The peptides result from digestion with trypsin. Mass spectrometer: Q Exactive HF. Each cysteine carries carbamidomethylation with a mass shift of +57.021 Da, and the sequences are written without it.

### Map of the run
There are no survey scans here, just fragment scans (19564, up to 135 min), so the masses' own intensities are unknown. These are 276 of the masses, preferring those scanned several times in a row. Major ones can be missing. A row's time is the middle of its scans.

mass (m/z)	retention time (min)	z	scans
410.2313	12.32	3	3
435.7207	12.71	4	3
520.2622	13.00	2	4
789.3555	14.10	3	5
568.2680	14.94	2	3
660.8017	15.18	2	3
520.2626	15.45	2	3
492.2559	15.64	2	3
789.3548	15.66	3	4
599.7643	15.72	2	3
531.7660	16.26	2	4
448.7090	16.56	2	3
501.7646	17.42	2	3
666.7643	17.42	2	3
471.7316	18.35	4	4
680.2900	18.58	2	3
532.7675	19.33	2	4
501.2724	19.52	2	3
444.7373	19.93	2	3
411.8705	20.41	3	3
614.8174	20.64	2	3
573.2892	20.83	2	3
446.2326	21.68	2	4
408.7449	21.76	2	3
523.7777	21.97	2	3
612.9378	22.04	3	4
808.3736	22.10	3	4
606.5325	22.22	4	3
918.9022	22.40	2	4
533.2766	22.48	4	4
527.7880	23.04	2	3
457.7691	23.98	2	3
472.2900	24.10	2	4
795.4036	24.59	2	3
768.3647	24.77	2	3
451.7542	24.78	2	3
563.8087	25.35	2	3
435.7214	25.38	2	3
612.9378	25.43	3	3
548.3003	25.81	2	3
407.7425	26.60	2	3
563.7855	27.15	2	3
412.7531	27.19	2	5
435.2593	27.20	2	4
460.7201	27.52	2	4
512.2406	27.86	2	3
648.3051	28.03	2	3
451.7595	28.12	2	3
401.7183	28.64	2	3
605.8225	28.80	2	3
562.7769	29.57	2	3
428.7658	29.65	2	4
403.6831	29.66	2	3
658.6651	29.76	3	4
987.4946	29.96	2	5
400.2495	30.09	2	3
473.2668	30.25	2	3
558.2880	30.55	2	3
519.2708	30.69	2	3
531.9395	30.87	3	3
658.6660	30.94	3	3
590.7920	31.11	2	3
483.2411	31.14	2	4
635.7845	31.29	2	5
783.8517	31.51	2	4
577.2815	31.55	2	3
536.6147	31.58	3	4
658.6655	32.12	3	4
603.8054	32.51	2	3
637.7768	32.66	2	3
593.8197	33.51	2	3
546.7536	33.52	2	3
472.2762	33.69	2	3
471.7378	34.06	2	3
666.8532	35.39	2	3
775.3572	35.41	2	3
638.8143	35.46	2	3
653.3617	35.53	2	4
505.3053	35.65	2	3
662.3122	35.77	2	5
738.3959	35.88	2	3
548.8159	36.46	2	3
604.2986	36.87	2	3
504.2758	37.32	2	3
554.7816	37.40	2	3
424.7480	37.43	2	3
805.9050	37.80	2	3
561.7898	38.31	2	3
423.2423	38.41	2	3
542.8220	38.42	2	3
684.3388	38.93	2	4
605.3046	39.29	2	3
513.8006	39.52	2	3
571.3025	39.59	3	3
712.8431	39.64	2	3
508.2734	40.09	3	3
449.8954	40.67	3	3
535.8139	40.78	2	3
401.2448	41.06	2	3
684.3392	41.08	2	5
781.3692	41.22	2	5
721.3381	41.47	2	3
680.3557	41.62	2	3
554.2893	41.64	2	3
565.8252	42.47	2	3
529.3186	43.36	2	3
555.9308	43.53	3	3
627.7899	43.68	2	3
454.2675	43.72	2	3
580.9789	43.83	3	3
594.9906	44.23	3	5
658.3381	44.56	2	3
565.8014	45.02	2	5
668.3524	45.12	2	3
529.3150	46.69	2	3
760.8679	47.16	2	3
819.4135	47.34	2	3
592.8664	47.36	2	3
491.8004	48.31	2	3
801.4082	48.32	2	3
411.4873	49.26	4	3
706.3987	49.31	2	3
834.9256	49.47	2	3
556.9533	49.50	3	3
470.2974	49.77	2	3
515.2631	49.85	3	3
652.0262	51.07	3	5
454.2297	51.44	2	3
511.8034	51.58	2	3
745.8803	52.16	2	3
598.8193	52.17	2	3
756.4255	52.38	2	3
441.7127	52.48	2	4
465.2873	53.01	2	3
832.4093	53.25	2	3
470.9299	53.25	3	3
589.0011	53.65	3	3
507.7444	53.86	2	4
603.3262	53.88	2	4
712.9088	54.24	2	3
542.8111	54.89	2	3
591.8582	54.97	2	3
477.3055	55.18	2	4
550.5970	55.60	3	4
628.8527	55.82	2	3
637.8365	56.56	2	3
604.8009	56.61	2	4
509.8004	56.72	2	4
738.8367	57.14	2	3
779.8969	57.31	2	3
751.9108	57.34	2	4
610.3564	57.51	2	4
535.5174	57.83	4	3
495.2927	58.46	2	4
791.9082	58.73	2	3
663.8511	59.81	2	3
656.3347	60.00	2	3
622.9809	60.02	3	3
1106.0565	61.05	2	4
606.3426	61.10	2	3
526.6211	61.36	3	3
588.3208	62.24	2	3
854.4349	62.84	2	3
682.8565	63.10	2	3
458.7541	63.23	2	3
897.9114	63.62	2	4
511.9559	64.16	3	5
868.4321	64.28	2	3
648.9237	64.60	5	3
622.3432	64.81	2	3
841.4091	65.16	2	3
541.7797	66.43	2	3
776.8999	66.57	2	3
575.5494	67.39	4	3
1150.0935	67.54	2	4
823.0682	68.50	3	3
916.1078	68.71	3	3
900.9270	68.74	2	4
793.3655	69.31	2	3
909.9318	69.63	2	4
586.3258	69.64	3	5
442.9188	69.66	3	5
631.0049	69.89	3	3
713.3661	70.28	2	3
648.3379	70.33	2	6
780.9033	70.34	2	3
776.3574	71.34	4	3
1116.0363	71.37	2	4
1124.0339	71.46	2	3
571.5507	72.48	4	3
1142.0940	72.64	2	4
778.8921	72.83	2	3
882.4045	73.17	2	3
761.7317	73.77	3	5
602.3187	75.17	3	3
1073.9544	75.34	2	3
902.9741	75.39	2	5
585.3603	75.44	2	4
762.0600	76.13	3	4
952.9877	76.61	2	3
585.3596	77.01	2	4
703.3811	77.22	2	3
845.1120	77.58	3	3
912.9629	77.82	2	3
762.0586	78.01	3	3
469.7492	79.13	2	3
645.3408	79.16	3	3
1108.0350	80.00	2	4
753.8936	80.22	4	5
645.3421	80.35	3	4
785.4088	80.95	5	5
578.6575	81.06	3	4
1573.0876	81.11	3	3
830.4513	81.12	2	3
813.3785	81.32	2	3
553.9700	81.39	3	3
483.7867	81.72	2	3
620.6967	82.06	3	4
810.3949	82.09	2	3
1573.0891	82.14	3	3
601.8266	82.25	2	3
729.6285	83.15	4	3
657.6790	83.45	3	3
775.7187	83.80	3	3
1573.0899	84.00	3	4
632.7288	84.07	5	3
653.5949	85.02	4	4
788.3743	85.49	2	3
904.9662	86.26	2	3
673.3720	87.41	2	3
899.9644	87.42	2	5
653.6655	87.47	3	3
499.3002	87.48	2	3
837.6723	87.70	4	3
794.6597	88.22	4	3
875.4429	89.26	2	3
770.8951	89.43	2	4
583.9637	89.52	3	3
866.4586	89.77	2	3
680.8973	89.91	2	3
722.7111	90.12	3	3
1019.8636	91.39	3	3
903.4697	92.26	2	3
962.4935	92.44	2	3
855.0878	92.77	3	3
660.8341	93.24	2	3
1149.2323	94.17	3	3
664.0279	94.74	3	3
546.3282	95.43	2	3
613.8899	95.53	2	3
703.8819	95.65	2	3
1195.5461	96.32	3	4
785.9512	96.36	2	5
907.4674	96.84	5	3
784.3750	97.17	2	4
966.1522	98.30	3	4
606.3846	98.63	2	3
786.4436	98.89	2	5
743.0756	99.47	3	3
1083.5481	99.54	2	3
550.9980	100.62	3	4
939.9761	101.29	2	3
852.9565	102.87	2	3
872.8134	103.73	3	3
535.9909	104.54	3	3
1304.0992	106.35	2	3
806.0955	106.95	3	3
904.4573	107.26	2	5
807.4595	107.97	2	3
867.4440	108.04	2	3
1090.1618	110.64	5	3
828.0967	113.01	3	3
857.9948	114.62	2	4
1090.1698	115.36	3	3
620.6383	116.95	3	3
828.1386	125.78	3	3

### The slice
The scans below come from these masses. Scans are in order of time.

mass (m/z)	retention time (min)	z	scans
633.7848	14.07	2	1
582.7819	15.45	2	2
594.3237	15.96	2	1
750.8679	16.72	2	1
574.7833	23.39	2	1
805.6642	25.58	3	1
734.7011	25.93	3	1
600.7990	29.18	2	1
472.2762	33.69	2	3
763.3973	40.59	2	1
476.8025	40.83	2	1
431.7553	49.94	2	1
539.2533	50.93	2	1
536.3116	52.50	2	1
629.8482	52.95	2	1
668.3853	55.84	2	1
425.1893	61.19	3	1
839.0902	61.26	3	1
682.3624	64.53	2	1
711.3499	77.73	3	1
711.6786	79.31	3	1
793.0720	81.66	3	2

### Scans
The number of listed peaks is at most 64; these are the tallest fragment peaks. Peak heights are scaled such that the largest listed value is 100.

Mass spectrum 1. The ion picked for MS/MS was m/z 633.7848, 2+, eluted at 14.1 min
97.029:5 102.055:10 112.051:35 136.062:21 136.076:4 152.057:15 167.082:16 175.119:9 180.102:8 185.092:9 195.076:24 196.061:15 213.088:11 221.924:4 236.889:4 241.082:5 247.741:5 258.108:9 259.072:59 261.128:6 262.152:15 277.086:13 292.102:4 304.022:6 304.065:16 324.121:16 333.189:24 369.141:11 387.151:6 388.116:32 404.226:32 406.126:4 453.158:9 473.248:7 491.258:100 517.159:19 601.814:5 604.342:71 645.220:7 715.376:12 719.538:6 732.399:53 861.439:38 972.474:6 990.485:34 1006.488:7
Peptide: EM[+15.9949]EEQLSAASR, probability 0.99
Ions assigned:
mz,ion
102.06,a1
175.12,y1
213.09,b2-CH4SO
258.11,int EQ
259.07,b2-H2O
262.15,y2
277.09,b2
333.19,y3
369.14,int EEQ-H2O
387.15,int EEQ
388.12,b3-H2O
404.23,y4
406.13,b3
473.25,y5-H2O
491.26,y5
517.16,b4-H2O
604.34,y6
645.22,b5-H2O
715.38,y7-NH3
732.40,y7
861.44,y8
972.47,y9-H2O
990.49,y9

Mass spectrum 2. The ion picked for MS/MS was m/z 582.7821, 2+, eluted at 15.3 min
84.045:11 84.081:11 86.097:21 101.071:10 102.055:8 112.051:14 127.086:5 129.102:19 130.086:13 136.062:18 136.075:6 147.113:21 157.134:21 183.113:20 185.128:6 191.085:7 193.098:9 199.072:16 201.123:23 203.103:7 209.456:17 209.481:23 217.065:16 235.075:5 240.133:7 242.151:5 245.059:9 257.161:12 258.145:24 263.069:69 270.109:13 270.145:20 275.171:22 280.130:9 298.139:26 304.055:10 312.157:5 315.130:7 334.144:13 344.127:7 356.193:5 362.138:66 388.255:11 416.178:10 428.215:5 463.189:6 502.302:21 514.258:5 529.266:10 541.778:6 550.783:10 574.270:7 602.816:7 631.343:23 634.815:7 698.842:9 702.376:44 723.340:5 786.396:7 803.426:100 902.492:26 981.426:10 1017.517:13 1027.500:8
Peptide: M[+15.9949]DVTAENIQK, probability 0.99
Ions assigned:
mz,ion
84.05,imm(E-H2O)
84.08,imm(K-NH3)
86.10,imm(L/I)
101.07,imm(Q)
102.06,imm(E)
129.10,y1-H2O
130.09,y1-NH3
147.11,y1
183.11,int VT-H2O
199.07,b2-CH4SO
201.12,int VT
235.08,a2
242.15,int IQ
245.06,b2-H2O
257.16,y2-H2O
258.15,y2-NH3
263.07,b2
275.17,y2
298.14,b3-CH4SO
315.13,int AEN
334.14,a3
344.13,b3-H2O
356.19,int NIQ
362.14,b3
388.26,y3
416.18,int TAEN
428.22,int AENI
463.19,b4
502.30,y4
550.78,p-CH4SO^2+
574.27,p-NH3^2+
631.34,y5
702.38,y6
786.40,y7-NH3
803.43,y7
902.49,y8
1017.52,y9

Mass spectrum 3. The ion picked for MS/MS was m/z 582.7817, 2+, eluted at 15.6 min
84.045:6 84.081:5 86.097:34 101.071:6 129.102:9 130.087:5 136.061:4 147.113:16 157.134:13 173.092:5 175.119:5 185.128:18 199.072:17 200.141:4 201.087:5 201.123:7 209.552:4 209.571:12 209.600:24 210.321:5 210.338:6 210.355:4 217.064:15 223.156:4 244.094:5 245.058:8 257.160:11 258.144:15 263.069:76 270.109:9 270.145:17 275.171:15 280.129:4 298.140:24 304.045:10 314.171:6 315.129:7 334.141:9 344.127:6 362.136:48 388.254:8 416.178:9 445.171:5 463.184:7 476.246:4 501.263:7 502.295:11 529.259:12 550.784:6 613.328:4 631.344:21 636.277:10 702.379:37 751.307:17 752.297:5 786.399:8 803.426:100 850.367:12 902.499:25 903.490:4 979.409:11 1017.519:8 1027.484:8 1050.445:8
Same precursor as scan 2 and at about the same time. Shared peaks include scan 2's y2, y3, y4, y5, y6, y7, y8 and y9.
Peptide: M[+15.9949]DVTAENIQK, probability 0.99
Ions assigned:
mz,ion
84.05,imm(E-H2O)
84.08,imm(K-NH3)
86.10,imm(L/I)
101.07,imm(Q)
129.10,y1-H2O
130.09,y1-NH3
147.11,y1
173.09,int TA
199.07,b2-CH4SO
201.09,int AE
201.12,int VT
244.09,int EN
245.06,b2-H2O
257.16,y2-H2O
258.14,y2-NH3
263.07,b2
275.17,y2
298.14,b3-CH4SO
315.13,int AEN
334.14,a3
344.13,b3-H2O
362.14,b3
388.25,y3
416.18,int TAEN
445.17,b4-H2O
463.18,b4
502.30,y4
550.78,p-CH4SO^2+
613.33,y5-H2O
631.34,y5
702.38,y6
786.40,y7-NH3
803.43,y7
902.50,y8
1017.52,y9

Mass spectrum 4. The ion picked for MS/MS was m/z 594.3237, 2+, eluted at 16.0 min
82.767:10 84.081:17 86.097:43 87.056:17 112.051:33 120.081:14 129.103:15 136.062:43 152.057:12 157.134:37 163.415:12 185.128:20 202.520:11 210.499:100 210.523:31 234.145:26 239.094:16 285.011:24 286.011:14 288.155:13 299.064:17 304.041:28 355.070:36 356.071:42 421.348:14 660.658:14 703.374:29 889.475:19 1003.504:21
Peptide: LANSVNNLQSK, probability 0.90
Ions assigned:
mz,ion
84.08,imm(K-NH3)
86.10,imm(L/I)
87.06,imm(N)
129.10,y1-H2O
157.13,a2
185.13,b2
234.15,y2
703.37,y6
889.48,y8

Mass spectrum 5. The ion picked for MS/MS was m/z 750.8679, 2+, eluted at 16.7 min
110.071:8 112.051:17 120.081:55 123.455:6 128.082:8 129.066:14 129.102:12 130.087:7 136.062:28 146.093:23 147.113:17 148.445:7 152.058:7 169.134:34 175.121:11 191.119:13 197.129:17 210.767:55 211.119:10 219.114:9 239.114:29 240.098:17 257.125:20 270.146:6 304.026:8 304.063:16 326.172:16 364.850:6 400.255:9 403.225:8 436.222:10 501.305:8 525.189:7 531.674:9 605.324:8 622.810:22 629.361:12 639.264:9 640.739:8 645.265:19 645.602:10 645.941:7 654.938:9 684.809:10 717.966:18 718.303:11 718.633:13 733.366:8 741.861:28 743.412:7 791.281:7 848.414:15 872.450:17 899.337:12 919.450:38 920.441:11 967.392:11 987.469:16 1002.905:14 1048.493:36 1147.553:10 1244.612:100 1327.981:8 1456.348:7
Peptide: QQPVEANETTVER, probability 0.99
Ions assigned:
mz,ion
175.12,y1
239.11,b2-H2O
240.10,b2-NH3
257.13,b2
326.17,int PVE
403.23,y3
436.22,b4-NH3
605.32,y5
622.81,y11^2+
741.86,p-H2O^2+
848.41,y7
919.45,y8
1048.49,y9
1147.55,y10
1244.61,y11

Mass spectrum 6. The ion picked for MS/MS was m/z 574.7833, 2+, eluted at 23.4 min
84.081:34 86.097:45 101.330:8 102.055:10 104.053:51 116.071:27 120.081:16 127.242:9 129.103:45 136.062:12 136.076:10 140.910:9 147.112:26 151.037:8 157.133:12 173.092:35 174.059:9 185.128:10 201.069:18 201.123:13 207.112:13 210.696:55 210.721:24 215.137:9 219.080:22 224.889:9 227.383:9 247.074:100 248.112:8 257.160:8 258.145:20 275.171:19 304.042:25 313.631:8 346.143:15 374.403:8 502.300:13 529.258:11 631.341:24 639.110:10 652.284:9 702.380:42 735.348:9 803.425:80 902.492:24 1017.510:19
Against scan 3, this peptide measures about 16.00 Da lighter. Recurring here: scan 3's y1, y2, y4, y5, y6, y7, y8 and y9. Shifted by that mass: scan 3's b2 to 247.07, b3 to 346.14.
Peptide: MDVTAENIQK, probability 0.99
Ions assigned:
mz,ion
84.08,imm(K-NH3)
86.10,imm(L/I)
102.06,imm(E)
104.05,imm(M)
129.10,y1-H2O
147.11,y1
173.09,int TA
201.12,int VT
219.08,a2
247.07,b2
257.16,y2-H2O
258.15,y2-NH3
275.17,y2
346.14,b3
502.30,y4
631.34,y5
702.38,y6
803.43,y7
902.49,y8
1017.51,y9

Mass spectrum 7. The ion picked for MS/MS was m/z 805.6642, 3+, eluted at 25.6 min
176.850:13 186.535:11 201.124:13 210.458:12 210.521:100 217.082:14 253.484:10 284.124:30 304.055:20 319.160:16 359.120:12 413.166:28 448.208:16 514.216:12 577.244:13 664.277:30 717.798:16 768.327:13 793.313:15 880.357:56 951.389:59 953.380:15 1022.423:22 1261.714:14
Peptide: DSSSSESTVTPADEAASESEEGDK, probability 0.90
Ions assigned:
mz,ion
201.12,int TV
217.08,int SE
284.12,int PAD
319.16,y3
359.12,b4-H2O
413.17,int PADE
448.21,y4
577.24,y5
664.28,y6
717.80,y14^2+
768.33,y15^2+
793.31,y7
880.36,b9
951.39,y9
1022.42,y10

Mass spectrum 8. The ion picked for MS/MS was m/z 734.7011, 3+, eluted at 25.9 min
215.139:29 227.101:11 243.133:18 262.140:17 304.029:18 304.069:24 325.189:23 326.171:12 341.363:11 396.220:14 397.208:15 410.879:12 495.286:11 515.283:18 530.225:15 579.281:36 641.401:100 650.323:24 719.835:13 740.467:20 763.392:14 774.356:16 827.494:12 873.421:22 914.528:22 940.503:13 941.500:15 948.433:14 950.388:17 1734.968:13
Peptide: KDETQATVENGDSSVPVQAVK, probability 0.90
Ions assigned:
mz,ion
227.10,b2-NH3
325.19,int PVQ
396.22,int PVQA
515.28,y10^2+
641.40,y6
740.47,y7
774.36,b7
827.49,y8
873.42,b8
914.53,y9

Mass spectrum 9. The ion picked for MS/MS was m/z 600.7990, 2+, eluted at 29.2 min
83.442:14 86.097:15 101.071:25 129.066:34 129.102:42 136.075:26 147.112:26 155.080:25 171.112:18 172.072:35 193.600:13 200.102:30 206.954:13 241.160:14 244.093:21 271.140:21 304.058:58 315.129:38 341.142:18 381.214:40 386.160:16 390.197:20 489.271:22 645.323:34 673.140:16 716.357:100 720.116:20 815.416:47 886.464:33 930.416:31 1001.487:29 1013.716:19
Peptide: AGADAVATYYAK, probability 0.99
Ions assigned:
mz,ion
101.07,a2
129.07,b2
129.10,y1-H2O
136.08,imm(Y)
147.11,y1
171.11,int AV
200.10,b3
244.09,int GAD
315.13,b4
381.21,y3
386.16,b5
645.32,y5
716.36,y6
815.42,y7
886.46,y8
1001.49,y9

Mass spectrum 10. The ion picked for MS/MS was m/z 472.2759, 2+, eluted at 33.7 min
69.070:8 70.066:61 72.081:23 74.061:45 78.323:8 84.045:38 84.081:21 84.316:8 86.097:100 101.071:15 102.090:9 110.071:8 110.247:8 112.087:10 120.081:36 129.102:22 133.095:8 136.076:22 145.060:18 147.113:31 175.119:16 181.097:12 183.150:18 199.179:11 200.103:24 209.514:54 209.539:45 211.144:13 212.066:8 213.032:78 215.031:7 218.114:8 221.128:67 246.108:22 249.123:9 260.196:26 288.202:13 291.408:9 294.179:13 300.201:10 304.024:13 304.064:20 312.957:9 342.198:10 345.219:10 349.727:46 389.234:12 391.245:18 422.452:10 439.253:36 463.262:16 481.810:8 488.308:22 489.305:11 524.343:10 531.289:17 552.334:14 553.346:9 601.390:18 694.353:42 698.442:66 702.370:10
Peptide: SGTPLVEIK, probability 0.99
Ions assigned:
mz,ion
70.07,imm(P)
72.08,imm(V)
74.06,imm(T)
84.05,imm(E-H2O)
84.08,imm(K-NH3)
86.10,imm(L/I)
129.10,y1-H2O
145.06,b2
147.11,y1
218.11,a3
246.11,b3
260.20,y2
349.73,y6^2+
389.23,y3
391.25,y7-H2O^2+
439.25,int PLVE
488.31,y4
552.33,int PLVEI
601.39,y5
698.44,y6

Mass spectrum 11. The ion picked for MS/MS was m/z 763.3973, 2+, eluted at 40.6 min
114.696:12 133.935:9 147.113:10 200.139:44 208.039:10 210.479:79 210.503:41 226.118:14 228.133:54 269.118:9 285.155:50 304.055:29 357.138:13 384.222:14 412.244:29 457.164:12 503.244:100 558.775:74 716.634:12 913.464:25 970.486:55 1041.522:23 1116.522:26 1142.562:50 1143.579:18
Peptide: NLGVTAGPEALPSGDK, probability 0.99
Ions assigned:
mz,ion
147.11,y1
200.14,a2
226.12,int AGP
228.13,b2
285.16,b3
357.14,int PSGD
384.22,b4
503.24,y5
913.46,y9
970.49,y10
1041.52,y11
1142.56,y12

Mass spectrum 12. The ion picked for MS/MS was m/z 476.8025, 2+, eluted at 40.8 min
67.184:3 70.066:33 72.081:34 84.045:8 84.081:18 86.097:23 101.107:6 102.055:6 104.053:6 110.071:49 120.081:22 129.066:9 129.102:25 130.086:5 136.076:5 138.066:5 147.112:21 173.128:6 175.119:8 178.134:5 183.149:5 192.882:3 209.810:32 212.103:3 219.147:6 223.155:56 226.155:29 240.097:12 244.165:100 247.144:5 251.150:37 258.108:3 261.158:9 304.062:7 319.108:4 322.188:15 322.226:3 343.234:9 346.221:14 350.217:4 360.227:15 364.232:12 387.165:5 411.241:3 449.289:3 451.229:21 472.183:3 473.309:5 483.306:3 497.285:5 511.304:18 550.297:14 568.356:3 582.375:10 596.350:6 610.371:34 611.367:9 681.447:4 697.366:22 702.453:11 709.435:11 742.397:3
Peptide: HILFVVPK, probability 0.99
Ions assigned:
mz,ion
70.07,imm(P)
72.08,imm(V)
84.08,imm(K-NH3)
86.10,imm(L/I)
101.11,imm(K)
110.07,imm(H)
120.08,imm(F)
129.10,y1-H2O
130.09,y1-NH3
147.11,y1
219.15,int FV-CO
223.16,a2
226.16,y2-H2O
244.17,y2
247.14,int FV
251.15,b2
261.16,int LF
343.23,y3
346.22,b3-H2O
360.23,int LFV
364.23,b3
473.31,int ILFV
483.31,a4
511.30,b4
582.38,a5
610.37,b5
681.45,a6
702.45,y6
709.44,b6

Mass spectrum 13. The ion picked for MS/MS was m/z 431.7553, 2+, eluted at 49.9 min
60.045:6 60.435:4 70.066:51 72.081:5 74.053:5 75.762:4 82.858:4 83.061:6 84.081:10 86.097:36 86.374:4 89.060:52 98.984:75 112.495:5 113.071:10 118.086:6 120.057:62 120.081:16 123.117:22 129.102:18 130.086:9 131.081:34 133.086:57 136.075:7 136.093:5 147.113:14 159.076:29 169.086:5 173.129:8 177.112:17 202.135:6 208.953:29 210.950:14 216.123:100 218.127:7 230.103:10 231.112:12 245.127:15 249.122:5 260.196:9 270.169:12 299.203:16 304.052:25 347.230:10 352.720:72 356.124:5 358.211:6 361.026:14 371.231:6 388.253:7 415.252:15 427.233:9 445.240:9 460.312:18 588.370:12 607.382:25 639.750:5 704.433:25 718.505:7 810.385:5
Peptide: ASPFLSLK, probability 0.99
Ions assigned:
mz,ion
60.05,imm(S)
70.07,imm(P)
84.08,imm(K-NH3)
86.10,imm(L/I)
120.08,imm(F)
129.10,y1-H2O
130.09,y1-NH3
131.08,a2
147.11,y1
159.08,b2
260.20,y2
347.23,y3
352.72,y6^2+
358.21,int PFL
460.31,y4
607.38,y5
704.43,y6

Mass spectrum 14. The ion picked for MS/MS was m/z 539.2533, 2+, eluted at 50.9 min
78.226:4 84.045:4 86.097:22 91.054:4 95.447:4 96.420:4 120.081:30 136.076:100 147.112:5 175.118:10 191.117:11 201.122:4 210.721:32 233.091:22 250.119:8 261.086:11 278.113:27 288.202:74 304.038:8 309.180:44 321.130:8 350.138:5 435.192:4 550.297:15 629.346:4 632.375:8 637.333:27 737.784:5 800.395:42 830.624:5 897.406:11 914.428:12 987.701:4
Peptide: YNYSFDIR, probability 0.99
Ions assigned:
mz,ion
86.10,imm(L/I)
120.08,imm(F)
136.08,imm(Y)
175.12,y1
250.12,a2
261.09,b2-NH3
278.11,b2
288.20,y2
550.30,y4
637.33,y5
800.40,y6
897.41,y7-NH3
914.43,y7

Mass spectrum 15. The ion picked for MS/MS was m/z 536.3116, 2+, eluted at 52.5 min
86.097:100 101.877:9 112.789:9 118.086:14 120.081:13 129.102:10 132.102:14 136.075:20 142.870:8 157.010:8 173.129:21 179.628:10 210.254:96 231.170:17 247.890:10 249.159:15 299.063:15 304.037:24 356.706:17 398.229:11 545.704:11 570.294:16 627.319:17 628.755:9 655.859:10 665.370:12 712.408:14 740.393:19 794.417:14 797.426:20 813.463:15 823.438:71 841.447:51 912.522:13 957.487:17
Peptide: ADRVGAGLTVL, probability 0.99
Ions assigned:
mz,ion
86.10,imm(L/I)
132.10,y1
231.17,y2
570.29,b6
627.32,b7
712.41,a8
740.39,b8
823.44,b9-H2O
841.45,b9

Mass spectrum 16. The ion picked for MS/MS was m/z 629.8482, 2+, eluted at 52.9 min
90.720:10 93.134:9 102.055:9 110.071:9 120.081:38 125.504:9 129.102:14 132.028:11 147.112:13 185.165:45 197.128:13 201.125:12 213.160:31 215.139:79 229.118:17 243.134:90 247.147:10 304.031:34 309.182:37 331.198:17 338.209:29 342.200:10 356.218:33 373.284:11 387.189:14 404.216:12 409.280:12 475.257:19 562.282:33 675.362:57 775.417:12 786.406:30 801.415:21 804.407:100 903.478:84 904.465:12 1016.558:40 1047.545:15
Peptide: ELLVELSAQEK, probability 0.99
Ions assigned:
mz,ion
102.06,a1
129.10,y1-H2O
147.11,y1
185.17,int LV-CO
201.13,int LS
213.16,int LV
215.14,a2
229.12,int VE
243.13,b2
338.21,b3-H2O
342.20,int LVE
356.22,b3
387.19,y3-NH3
404.22,y3
475.26,y4
562.28,y5
675.36,y6
786.41,y7-H2O
804.41,y7
903.48,y8
1016.56,y9

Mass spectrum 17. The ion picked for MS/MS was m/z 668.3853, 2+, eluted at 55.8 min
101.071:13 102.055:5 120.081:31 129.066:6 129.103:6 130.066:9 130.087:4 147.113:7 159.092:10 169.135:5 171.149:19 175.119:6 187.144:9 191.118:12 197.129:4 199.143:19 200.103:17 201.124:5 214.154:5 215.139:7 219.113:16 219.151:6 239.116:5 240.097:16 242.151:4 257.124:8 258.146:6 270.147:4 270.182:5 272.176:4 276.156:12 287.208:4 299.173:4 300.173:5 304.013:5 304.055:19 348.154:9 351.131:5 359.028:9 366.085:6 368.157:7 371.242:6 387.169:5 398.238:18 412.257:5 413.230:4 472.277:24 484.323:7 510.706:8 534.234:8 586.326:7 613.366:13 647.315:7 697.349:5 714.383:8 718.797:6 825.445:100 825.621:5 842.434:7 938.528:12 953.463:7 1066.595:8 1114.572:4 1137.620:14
Peptide: VVAQIPDEIPVR, probability 0.99
Ions assigned:
mz,ion
101.07,imm(Q)
102.06,imm(E)
171.15,a2
175.12,y1
199.14,b2
270.18,b3
299.17,int VAQ
371.24,y3
398.24,b4
412.26,int VAQI
413.23,y7^2+
484.32,y4
613.37,y5
825.45,y7
938.53,y8
1066.60,y9
1137.62,y10
Likely also present: FAEWLEQQQQQNPVEK, 3+, precursor 667.99. Ions: y1 147.11, b2 219.11, y2 276.16, b3 348.15, y4 472.28, b4 534.23, b5 647.32, y7 842.43

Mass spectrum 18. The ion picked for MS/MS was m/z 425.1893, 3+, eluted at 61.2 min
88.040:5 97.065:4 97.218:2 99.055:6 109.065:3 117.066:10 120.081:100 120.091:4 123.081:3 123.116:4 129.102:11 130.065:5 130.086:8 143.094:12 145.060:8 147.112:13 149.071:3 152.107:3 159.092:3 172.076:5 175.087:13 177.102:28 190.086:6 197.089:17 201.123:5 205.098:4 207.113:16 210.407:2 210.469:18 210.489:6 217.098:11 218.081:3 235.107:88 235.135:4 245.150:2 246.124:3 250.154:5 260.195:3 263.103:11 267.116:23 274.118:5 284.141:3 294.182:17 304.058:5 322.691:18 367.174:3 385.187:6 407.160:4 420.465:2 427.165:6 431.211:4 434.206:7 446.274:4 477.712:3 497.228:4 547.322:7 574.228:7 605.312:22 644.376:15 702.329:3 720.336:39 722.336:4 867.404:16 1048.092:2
Peptide: no confident match

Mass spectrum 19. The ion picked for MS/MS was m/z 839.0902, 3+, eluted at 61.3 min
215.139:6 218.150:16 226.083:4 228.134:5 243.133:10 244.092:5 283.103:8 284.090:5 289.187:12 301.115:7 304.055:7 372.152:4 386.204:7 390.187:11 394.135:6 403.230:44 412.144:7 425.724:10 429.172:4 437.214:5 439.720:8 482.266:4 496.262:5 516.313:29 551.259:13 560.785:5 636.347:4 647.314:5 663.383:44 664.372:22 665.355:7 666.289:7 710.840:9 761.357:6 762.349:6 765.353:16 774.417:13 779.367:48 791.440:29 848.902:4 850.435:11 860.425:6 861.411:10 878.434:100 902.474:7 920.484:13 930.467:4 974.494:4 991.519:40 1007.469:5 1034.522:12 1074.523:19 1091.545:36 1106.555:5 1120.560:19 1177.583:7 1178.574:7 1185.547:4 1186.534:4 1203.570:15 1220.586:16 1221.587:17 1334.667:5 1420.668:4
Peptide: unknown

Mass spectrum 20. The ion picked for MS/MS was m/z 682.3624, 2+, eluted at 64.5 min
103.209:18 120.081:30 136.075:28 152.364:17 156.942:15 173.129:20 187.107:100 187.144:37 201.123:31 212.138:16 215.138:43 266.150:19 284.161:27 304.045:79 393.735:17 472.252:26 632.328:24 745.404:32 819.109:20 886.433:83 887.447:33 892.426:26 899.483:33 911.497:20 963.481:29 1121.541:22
Peptide: LTSVAM[+15.9949]LVEAADK, probability 0.90
Ions assigned:
mz,ion
187.14,a2
215.14,b2
284.16,b3-H2O
632.33,y6
745.40,y7
899.48,y9-CH4SO
963.48,y9

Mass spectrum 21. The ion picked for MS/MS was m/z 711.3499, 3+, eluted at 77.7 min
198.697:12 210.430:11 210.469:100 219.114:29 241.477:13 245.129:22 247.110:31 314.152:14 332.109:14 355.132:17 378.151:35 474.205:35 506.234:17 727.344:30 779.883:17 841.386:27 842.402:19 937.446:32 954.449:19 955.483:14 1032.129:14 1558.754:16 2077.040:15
Peptide: M[+15.9949]VMPVPFFNVINGGSHAGNK, probability 0.85 / MVM[+15.9949]PVPFFNVINGGSHAGNK, probability 0.05
The fragments leave the site open.
Ions assigned under the best match:
mz,ion
219.11,a2
247.11,b2
314.15,b3-CH4SO
378.15,b3
506.23,int PFFN
727.34,y8
779.88,y15^2+
841.39,y9
937.45,y10-NH3
1558.75,y15

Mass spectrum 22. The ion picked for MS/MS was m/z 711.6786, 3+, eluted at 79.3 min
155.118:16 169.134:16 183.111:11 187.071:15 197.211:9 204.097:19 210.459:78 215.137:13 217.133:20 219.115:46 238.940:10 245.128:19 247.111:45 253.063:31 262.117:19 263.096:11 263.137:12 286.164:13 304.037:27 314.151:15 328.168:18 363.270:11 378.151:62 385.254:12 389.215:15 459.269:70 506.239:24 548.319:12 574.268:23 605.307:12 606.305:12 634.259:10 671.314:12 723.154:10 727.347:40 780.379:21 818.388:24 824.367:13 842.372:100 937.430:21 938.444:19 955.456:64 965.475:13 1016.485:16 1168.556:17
Relative to scan 21, this peptide measures about 0.99 Da heavier. Recurring here: that scan's b2, b3 and y8. Moved by the same mass, divided by the ion's charge: that scan's y9 to 842.37, y15^2+ to 780.38.
Peptide: M[+15.9949]VMPVPFFNVIN[+0.9840]GGSHAGNK, probability 0.98
Ions assigned:
mz,ion
183.11,b2-CH4SO
217.13,int PF-CO
219.12,a2
245.13,int PF
247.11,b2
262.12,int FN
314.15,b3-CH4SO
328.17,int VMP
378.15,b3
389.22,y4
506.24,int PFFN
574.27,b5
605.31,int PFFNV
671.31,b6
727.35,y8
780.38,y15^2+
818.39,b7
824.37,y9-H2O
842.37,y9
938.44,y10-NH3
955.46,y10
965.48,b8
1168.56,y12

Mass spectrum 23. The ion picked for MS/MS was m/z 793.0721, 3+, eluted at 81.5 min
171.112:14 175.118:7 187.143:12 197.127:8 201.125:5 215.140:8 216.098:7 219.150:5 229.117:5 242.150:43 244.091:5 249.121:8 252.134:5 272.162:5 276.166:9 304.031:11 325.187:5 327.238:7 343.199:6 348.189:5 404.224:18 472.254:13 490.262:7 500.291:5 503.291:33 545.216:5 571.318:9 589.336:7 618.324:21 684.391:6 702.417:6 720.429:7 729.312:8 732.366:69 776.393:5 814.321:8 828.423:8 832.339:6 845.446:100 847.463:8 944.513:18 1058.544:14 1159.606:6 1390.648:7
Peptide: GLAITFVASQDDTNVLNDVQTR, probability 0.98
Ions assigned:
mz,ion
171.11,b2
175.12,y1
187.14,int IT-CO
197.13,int IT-H2O
215.14,int IT
216.10,int SQ
242.15,b3
244.09,int QD
249.12,int TF
276.17,y2
348.19,int TFV
404.22,y3
503.29,y4
618.32,y5
702.42,b7
732.37,y6
828.42,y7-NH3
845.45,y7
944.51,y8
1159.61,y10

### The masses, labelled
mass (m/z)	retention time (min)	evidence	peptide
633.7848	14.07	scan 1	EM[+15.9949]EEQLSAASR
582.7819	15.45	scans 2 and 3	M[+15.9949]DVTAENIQK
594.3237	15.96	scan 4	LANSVNNLQSK
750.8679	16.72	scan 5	QQPVEANETTVER
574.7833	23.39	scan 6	MDVTAENIQK
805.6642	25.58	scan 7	DSSSSESTVTPADEAASESEEGDK
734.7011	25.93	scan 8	KDETQATVENGDSSVPVQAVK
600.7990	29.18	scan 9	AGADAVATYYAK
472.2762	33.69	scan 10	SGTPLVEIK
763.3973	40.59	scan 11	NLGVTAGPEALPSGDK
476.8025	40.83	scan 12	HILFVVPK
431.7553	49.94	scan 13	ASPFLSLK
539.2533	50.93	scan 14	YNYSFDIR
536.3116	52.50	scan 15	ADRVGAGLTVL
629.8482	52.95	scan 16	ELLVELSAQEK
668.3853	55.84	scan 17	VVAQIPDEIPVR
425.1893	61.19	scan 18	unknown
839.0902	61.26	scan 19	unknown
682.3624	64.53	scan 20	LTSVAM[+15.9949]LVEAADK
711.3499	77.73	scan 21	M[+15.9949]VMPVPFFNVINGGSHAGNK (site uncertain)
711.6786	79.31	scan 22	M[+15.9949]VMPVPFFNVIN[+0.9840]GGSHAGNK
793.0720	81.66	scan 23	GLAITFVASQDDTNVLNDVQTR